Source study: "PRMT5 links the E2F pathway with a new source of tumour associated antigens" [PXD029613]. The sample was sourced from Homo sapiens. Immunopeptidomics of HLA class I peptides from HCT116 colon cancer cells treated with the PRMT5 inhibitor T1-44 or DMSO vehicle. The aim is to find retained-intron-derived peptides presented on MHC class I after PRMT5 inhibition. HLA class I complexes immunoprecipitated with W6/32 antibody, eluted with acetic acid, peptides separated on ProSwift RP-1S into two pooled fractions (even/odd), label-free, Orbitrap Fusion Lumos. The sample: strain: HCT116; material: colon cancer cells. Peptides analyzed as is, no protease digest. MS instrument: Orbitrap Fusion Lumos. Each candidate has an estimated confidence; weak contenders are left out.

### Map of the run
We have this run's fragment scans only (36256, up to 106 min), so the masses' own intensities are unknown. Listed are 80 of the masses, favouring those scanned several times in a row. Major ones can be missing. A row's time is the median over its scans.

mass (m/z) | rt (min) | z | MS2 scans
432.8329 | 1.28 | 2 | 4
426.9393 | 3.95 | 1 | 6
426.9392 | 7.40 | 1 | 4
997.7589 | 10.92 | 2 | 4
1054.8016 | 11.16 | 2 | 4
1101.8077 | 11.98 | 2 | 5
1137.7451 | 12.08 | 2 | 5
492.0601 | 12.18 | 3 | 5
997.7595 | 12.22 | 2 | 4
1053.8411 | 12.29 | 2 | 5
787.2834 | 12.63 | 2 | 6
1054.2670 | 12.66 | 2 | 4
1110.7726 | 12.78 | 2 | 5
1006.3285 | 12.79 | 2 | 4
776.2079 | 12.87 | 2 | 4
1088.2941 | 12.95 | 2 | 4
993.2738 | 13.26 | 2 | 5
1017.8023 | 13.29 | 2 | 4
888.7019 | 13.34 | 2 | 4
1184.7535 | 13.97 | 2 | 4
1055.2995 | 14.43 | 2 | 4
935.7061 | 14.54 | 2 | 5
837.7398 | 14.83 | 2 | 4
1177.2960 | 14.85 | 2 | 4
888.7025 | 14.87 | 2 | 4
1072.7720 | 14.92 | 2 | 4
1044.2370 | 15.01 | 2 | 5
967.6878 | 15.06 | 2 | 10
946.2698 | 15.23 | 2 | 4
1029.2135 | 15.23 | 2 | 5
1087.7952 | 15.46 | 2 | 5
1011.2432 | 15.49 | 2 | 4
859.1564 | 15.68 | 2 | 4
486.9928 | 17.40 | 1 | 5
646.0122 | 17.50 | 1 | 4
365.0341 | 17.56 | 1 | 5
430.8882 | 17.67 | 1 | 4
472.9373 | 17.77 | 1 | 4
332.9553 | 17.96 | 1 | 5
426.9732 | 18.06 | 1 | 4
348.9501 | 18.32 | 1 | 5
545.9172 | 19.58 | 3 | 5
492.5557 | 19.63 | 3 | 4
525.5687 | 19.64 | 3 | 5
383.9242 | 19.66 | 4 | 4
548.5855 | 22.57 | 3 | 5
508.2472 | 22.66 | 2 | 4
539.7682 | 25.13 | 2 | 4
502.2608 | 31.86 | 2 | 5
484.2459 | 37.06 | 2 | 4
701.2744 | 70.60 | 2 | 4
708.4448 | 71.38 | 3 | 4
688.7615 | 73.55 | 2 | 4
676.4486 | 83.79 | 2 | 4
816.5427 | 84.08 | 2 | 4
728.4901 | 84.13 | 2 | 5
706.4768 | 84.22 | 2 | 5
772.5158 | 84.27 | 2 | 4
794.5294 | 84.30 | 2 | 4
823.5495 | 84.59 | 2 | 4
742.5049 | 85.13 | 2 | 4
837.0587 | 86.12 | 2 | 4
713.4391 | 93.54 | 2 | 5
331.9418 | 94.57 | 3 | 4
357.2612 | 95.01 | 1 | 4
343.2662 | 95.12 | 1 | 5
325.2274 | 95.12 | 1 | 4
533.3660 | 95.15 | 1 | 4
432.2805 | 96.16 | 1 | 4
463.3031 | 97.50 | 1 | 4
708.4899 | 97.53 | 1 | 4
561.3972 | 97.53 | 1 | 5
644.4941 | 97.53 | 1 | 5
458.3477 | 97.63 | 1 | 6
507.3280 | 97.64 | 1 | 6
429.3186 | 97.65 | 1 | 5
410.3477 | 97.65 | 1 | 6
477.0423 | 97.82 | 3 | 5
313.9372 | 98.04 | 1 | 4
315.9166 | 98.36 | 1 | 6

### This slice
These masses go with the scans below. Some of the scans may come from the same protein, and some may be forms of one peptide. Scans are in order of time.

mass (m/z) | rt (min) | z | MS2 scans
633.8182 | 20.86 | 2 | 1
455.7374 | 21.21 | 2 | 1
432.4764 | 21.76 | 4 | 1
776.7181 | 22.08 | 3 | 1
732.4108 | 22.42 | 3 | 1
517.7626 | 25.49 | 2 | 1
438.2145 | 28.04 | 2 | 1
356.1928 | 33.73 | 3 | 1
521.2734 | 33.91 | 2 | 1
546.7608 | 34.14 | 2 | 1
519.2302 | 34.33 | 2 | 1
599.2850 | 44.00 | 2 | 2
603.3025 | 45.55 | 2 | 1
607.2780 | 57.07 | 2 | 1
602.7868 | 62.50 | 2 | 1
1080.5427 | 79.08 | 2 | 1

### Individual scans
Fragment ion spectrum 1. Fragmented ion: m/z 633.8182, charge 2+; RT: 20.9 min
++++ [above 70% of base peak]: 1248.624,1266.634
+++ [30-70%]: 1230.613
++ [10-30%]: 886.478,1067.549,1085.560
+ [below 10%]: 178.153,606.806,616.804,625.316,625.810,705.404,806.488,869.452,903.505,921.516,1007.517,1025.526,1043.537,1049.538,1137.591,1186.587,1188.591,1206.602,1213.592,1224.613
Sequence: ETDDRRRRY [90%]
What each peak is: 625.32 precursor-NH3(2+) | 806.49 y5 | 903.51 y6-H2O | 921.52 y6 | 1067.55 b8-H2O | 1085.56 b8 | 1137.59 y8 | 1266.63 precursor

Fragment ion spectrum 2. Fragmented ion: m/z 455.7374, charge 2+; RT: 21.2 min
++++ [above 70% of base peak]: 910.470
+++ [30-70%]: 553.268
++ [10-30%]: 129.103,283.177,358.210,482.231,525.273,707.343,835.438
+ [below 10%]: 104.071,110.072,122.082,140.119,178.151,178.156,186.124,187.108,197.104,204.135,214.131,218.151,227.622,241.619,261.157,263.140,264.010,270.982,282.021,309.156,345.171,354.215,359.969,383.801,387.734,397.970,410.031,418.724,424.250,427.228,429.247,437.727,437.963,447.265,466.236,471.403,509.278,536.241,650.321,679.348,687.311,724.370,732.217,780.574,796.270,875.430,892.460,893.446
Sequence: GRMHAPGKG [99%]
What each peak is: 110.07 imm H | 186.12 y2-H2O | 187.11 y2-NH3 | 197.10 b2-NH3 | 204.14 y2 | 214.13 b2 | 241.62 b4(2+) | 261.16 y3 | 283.18 int PGK | 345.17 b3 | 354.22 int APGK | 358.21 y4 | 427.23 y8(2+) | 429.25 y5 | 482.23 b4 | 525.27 a5 | 536.24 b5-NH3 | 553.27 b5 | 650.32 b6 | 679.35 a7 | 707.34 b7 | 835.44 b8 | 910.47 precursor

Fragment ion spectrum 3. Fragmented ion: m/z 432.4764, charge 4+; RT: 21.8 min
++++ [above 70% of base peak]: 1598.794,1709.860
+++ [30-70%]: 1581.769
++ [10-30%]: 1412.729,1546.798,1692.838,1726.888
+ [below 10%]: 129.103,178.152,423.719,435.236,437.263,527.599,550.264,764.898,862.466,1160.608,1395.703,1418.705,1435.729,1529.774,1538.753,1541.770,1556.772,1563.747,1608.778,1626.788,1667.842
Sequence: KGEHRQERRDRPY [99%]
What each peak is: 435.24 y3 | 550.26 y4 | 764.90 b12-NH3(2+) | 862.47 y6 | 1160.61 b9-NH3 | 1395.70 y10-NH3 | 1412.73 y10 | 1541.77 y11 | 1581.77 y12-NH3 | 1598.79 y12 | 1726.89 precursor

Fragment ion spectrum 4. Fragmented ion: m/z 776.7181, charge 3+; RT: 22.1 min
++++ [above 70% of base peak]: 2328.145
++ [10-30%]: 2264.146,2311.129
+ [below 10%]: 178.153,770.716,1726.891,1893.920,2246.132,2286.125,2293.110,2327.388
Sequence: GPGKM(+15.99)DKGEHRQERRDRPY [60%]
What each peak is: 770.72 precursor-H2O(3+) | 1726.89 y13 | 1893.92 b16 | 2328.15 precursor

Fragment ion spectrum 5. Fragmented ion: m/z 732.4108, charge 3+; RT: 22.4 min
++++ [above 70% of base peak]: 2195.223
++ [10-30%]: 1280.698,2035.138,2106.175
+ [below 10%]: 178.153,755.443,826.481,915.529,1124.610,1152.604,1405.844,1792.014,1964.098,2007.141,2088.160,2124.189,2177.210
Sequence: AQGQRKFQAHKPAKSKTAAAA [90%]
What each peak is: 915.53 y10 | 1124.61 a10 | 1152.60 b10 | 1280.70 b11 | 1792.01 b16 | 1964.10 b18 | 2007.14 a19 | 2035.14 b19 | 2088.16 b20-H2O | 2106.18 b20 | 2124.19 y20 | 2195.22 precursor

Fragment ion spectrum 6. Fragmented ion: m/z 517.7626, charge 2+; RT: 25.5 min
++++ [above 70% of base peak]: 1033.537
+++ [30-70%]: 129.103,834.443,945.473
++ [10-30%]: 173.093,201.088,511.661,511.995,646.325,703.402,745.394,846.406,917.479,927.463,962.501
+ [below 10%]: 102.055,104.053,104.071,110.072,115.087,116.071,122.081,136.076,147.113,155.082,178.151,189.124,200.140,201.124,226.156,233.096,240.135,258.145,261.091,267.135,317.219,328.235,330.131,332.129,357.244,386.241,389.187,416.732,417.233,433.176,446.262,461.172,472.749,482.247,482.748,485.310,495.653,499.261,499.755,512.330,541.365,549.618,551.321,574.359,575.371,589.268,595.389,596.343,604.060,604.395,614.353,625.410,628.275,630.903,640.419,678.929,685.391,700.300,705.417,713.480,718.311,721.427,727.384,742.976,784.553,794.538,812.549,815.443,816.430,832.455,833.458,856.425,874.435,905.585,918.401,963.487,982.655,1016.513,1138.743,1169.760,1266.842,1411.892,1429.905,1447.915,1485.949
Sequence: AEMEKDLAK [99%]
What each peak is: 102.06 imm E | 104.05 imm M | 129.10 y1-H2O | 147.11 y1 | 173.09 a2 | 200.14 y2-H2O | 201.09 b2 | 201.12 y2-NH3 | 332.13 b3 | 389.19 int MEK | 433.18 a4 | 446.26 y4 | 461.17 b4 | 482.25 y8(2+) | 574.36 y5 | 589.27 b5 | 685.39 y6-H2O | 703.40 y6 | 816.43 y7-H2O | 834.44 y7 | 945.47 y8-H2O | 963.49 y8

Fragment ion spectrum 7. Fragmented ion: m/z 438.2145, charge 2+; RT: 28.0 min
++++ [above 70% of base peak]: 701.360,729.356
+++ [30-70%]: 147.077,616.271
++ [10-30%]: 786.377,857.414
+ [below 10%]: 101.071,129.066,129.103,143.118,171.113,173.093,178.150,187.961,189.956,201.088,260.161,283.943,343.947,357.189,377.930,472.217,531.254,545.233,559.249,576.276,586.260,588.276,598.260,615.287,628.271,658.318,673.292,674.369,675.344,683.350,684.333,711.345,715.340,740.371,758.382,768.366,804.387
Sequence: AERDSGLGA [99%]
What each peak is: 129.07 y2-H2O | 143.12 int GL-CO | 147.08 y2 | 171.11 int GL | 173.09 a2 | 201.09 b2 | 260.16 y3 | 357.19 b3 | 472.22 b4 | 531.25 a5 | 559.25 b5 | 588.28 a6 | 598.26 b6-H2O | 616.27 b6 | 658.32 y7-NH3 | 675.34 y7 | 701.36 a7 | 711.35 b7-H2O | 729.36 b7 | 758.38 a8 | 768.37 b8-H2O | 786.38 b8 | 804.39 y8

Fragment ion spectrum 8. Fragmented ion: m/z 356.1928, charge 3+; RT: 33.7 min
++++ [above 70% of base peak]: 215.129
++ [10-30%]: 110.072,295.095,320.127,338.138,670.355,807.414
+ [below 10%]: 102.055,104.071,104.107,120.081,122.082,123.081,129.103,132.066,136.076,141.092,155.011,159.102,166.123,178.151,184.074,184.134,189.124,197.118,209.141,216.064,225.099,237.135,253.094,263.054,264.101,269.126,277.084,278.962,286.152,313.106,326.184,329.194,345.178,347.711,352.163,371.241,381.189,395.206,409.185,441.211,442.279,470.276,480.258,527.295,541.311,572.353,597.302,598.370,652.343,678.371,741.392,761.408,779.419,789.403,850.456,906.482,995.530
Sequence: AERIGVDHVA [90%]
What each peak is: 102.06 imm E | 110.07 imm H | 189.12 y2 | 326.18 y3 | 329.19 a3 | 441.21 y4 | 442.28 a4 | 470.28 b4 | 480.26 b9-H2O(2+) | 527.30 b5 | 597.30 y6 | 741.39 b7 | 995.53 y9

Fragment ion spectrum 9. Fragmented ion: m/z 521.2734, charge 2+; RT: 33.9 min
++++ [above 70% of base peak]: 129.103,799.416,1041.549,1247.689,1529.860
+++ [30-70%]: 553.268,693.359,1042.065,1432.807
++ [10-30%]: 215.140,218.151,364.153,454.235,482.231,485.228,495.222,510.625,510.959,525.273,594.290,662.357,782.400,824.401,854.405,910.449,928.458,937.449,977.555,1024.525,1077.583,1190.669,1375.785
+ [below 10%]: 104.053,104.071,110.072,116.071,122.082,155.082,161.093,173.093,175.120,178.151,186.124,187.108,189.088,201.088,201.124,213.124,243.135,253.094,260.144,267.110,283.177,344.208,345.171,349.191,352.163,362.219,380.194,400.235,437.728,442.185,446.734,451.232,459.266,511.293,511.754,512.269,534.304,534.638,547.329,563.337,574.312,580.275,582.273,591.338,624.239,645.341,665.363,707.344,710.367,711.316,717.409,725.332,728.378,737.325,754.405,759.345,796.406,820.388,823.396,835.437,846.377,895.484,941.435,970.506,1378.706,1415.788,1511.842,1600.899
Sequence: IEHDVVMKA [99%]
What each peak is: 104.05 imm M | 110.07 imm H | 201.12 y2-NH3 | 215.14 a2 | 218.15 y2 | 243.14 b2 | 349.19 y3 | 352.16 int HDV | 380.19 b3 | 451.23 int HDVV | 495.22 b4 | 512.27 precursor-H2O(2+) | 547.33 y5 | 594.29 b5 | 662.36 y6 | 665.36 a6 | 693.36 b6 | 796.41 a7 | 799.42 y7 | 824.40 b7 | 910.45 y8-H2O | 928.46 y8 | 1041.55 precursor

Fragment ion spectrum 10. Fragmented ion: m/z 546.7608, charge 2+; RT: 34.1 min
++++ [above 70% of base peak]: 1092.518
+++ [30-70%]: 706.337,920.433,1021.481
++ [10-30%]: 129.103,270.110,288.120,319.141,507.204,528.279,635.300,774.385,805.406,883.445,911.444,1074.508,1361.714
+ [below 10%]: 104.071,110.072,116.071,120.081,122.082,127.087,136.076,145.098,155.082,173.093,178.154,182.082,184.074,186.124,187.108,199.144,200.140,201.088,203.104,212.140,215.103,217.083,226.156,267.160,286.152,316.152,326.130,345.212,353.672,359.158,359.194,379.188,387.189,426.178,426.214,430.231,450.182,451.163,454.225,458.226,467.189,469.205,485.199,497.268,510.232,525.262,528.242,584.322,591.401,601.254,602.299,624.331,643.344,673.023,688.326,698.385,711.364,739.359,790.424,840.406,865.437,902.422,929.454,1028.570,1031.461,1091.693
Sequence: ATDVAKGMHY [99%]
What each peak is: 110.07 imm H | 136.08 imm Y | 145.10 a2 | 155.08 b2-H2O | 173.09 b2 | 182.08 y1 | 186.12 int KG | 187.11 int DV-CO | 200.14 int AK | 215.10 int DV | 217.08 int TD | 270.11 b3-H2O | 288.12 b3 | 316.15 int TDV | 319.14 y2 | 326.13 int GMH | 353.67 y6(2+) | 359.19 a4 | 387.19 b4 | 430.23 a5 | 450.18 y3 | 454.23 int KGMH | 458.23 b5 | 507.20 y4 | 635.30 y5 | 643.34 b7 | 706.34 y6 | 774.39 b8 | 805.41 y7 | 883.45 a9 | 902.42 y8-H2O | 911.44 b9 | 920.43 y8 | 1021.48 y9 | 1092.52 precursor

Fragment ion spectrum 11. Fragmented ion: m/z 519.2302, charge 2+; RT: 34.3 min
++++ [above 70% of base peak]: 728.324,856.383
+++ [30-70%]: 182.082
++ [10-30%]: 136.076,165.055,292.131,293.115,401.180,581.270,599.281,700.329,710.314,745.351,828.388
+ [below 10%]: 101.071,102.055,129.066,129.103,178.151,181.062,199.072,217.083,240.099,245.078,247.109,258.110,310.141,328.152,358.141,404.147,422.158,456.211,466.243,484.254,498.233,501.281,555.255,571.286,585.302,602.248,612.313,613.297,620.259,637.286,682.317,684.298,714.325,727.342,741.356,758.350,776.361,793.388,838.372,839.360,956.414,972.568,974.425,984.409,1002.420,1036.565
Sequence: DERPTEQY [99%]
What each peak is: 101.07 imm Q | 102.06 imm E | 136.08 imm Y | 182.08 y1 | 217.08 a2 | 240.10 int EQ-H2O | 245.08 b2 | 258.11 int EQ | 292.13 y2-H2O | 293.12 y2-NH3 | 310.14 y2 | 328.15 int PTE | 401.18 b3 | 422.16 y3-NH3 | 456.21 int PTEQ | 484.25 int ERPT | 498.23 b4 | 571.29 a5 | 581.27 b5-H2O | 599.28 b5 | 620.26 y5-NH3 | 637.29 y5 | 700.33 a6 | 710.31 b6-H2O | 728.32 b6 | 776.36 y6-NH3 | 793.39 y6 | 828.39 a7 | 838.37 b7-H2O | 839.36 b7-NH3 | 856.38 b7

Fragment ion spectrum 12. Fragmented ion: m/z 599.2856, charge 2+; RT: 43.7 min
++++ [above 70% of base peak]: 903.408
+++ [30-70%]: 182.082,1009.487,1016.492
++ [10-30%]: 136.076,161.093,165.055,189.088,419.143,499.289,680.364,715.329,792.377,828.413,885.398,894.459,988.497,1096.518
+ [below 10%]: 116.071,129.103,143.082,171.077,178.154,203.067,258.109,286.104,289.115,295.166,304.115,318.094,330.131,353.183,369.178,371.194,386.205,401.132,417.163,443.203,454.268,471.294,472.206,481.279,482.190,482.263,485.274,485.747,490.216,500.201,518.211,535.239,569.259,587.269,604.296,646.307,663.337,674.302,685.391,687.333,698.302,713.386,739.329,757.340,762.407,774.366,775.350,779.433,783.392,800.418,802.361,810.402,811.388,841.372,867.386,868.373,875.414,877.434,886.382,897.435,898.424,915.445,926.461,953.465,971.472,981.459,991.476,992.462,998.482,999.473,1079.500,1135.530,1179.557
Sequence: TSDDVKEQIY [99%]
What each peak is: 136.08 imm Y | 161.09 a2 | 171.08 b2-H2O | 182.08 y1 | 189.09 b2 | 203.07 int SD | 258.11 int EQ | 286.10 b3-H2O | 295.17 y2 | 304.12 b3 | 318.09 int SDD | 330.13 int DDV | 353.18 int EQI-H2O | 371.19 int EQI | 386.21 int KEQ | 401.13 b4-H2O | 417.16 int SDDV | 419.14 b4 | 443.20 b8-H2O(2+) | 485.27 int VKEQ | 490.22 a5 | 499.29 int KEQI | 500.20 b5-H2O | 518.21 b5 | 535.24 y4-NH3 | 646.31 b6 | 663.34 y5-NH3 | 680.36 y5 | 757.34 b7-H2O | 762.41 y6-NH3 | 775.35 b7 | 779.43 y6 | 875.41 a8 | 877.43 y7-NH3 | 885.40 b8-H2O | 886.38 b8-NH3 | 894.46 y7 | 903.41 b8 | 988.50 a9 | 991.48 y8-H2O | 992.46 y8-NH3 | 998.48 b9-H2O | 999.47 b9-NH3 | 1009.49 y8 | 1016.49 b9 | 1079.50 y9-NH3 | 1096.52 y9

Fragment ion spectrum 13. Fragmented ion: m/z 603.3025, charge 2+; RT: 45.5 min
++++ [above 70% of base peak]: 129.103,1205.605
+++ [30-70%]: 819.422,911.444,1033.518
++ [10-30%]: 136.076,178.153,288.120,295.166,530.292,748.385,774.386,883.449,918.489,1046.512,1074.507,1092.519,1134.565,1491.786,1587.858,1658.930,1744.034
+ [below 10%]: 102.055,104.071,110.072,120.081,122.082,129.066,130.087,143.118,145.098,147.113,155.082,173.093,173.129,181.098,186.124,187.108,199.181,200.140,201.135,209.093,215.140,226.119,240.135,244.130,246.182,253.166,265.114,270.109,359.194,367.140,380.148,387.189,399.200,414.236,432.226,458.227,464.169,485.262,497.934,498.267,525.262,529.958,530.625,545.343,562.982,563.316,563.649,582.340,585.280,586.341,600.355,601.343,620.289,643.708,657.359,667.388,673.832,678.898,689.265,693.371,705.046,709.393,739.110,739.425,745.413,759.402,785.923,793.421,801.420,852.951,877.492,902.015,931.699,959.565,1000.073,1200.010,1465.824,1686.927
Against scan 10, this peptide measures about 113.08 Da heavier. Shared peaks include that scan's b2, b3, b4, b5, b8 and b9. Moved by the same mass: that scan's y1 to 295.17 (y2 here), y2 to 432.23 (y3 here), y4 to 620.29 (y5 here), y5 to 748.39 (y6 here), y6 to 819.42 (y7 here).
Sequence: ATDVAKGMHYL [99%]
What each peak is: 110.07 imm H | 136.08 imm Y | 145.10 a2 | 155.08 b2-H2O | 173.09 b2 | 270.11 b3-H2O | 288.12 b3 | 295.17 y2 | 359.19 a4 | 387.19 b4 | 414.24 int DVAK | 432.23 y3 | 458.23 b5 | 620.29 y5 | 748.39 y6 | 774.39 b8 | 819.42 y7 | 883.45 a9 | 911.44 b9 | 918.49 y8 | 1033.52 y9 | 1046.51 a10 | 1074.51 b10 | 1134.57 y10 | 1205.61 precursor

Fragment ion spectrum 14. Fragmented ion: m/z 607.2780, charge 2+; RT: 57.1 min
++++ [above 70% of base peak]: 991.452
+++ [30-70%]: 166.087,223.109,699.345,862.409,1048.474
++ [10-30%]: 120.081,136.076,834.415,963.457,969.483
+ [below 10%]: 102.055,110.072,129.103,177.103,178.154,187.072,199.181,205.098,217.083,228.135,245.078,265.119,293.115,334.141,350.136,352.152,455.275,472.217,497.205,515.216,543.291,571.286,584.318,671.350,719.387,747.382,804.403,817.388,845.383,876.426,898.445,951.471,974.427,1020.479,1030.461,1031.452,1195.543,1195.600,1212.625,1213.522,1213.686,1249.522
Sequence: DEARVQYEGF [99%]
What each peak is: 102.06 imm E | 120.08 imm F | 136.08 imm Y | 166.09 y1 | 187.07 int EG | 205.10 y2-H2O | 217.08 a2 | 223.11 y2 | 228.14 int VQ | 245.08 b2 | 265.12 int YE-CO | 293.12 int YE | 334.14 y3-H2O | 350.14 int YEG | 352.15 y3 | 455.28 int ARVQ | 472.22 b4 | 497.21 y4-H2O | 515.22 y4 | 543.29 a5 | 571.29 b5 | 671.35 a6 | 699.35 b6 | 834.42 a7 | 845.38 b7-NH3 | 862.41 b7 | 898.45 y7 | 951.47 y8-H2O | 963.46 a8 | 969.48 y8 | 974.43 b8-NH3 | 991.45 b8 | 1020.48 a9 | 1030.46 b9-H2O | 1031.45 b9-NH3 | 1048.47 b9

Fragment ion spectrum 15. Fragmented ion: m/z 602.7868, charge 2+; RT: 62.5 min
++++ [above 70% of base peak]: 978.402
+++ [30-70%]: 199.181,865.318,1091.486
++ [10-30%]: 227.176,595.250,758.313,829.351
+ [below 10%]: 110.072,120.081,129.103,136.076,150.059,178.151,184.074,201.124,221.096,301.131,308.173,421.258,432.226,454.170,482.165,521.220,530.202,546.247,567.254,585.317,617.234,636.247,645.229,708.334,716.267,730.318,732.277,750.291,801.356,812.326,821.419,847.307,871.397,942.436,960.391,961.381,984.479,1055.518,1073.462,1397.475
Sequence: ILLDNDHYAM [99%]
What each peak is: 110.07 imm H | 136.08 imm Y | 150.06 y1 | 199.18 a2 | 221.10 y2 | 227.18 b2 | 301.13 int HY | 482.17 int DNDH | 521.22 y4 | 530.20 int NDHY | 546.25 y9(2+) | 636.25 y5 | 732.28 y6-H2O | 750.29 y6 | 821.42 b7 | 847.31 y7-H2O | 865.32 y7 | 960.39 y8-H2O | 961.38 y8-NH3 | 978.40 y8 | 984.48 b8 | 1055.52 b9 | 1091.49 y9

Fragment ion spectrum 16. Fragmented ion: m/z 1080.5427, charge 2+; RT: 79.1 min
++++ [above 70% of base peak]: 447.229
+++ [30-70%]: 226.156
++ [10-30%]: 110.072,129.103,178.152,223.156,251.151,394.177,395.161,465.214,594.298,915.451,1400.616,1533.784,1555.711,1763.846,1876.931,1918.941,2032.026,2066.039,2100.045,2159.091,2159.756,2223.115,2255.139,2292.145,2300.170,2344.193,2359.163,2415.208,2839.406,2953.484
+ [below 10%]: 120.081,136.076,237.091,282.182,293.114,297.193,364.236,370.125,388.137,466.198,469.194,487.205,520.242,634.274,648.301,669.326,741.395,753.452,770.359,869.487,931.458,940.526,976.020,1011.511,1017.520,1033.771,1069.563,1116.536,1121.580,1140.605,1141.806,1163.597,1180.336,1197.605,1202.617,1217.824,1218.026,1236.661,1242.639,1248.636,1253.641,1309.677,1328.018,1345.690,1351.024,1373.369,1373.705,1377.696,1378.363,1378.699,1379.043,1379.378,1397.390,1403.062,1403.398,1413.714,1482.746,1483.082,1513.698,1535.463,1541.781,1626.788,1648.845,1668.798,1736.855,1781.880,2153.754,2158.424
Sequence: not identified

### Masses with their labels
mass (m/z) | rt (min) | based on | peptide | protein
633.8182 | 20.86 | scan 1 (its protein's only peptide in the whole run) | ETDDRRRRY | LENG1 (rests on one peptide)
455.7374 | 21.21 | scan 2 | GRMHAPGKG | RPS13
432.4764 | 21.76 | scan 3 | KGEHRQERRDRPY | EWSR1
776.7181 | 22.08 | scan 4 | GPGKM(+15.99)DKGEHRQERRDRPY (uncertain) | EWSR1, if the peptide is right
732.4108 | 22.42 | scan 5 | AQGQRKFQAHKPAKSKTAAAA | C19orf53
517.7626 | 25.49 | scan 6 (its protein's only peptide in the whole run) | AEMEKDLAK | BLOC1S5 (rests on one peptide)
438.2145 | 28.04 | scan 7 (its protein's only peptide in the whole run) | AERDSGLGA | TSC22D2 (rests on one peptide)
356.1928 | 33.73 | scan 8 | AERIGVDHVA | COPS6
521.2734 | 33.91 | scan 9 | IEHDVVMKA | C19orf53
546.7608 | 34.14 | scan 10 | ATDVAKGMHY | MAP3K20
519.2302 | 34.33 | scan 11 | DERPTEQY | PSMC3
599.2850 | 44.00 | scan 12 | TSDDVKEQIY | RPS13
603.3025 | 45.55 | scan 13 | ATDVAKGMHYL | MAP3K20
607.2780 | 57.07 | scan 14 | DEARVQYEGF | BMS1
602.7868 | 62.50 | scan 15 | ILLDNDHYAM | LONP2
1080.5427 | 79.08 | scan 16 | no label | -

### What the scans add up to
- Scans 2 and 12: 2 peptides of Small ribosomal subunit protein uS15 (RPS13, P62277). These scans cover residues 2-10 and 29-38 of its 151 residues.
- Scans 5 and 9: 2 peptides of Leydig cell tumor 10 kDa protein homolog (C19orf53, Q9UNZ5). These scans cover residues 2-22 and 61-69 of its 99 residues.
- Scans 10 and 13: 2 peptides of Mitogen-activated protein kinase kinase kinase 20 (MAP3K20, Q9NYL2). These scans cover residues 111-121 of its 800 residues.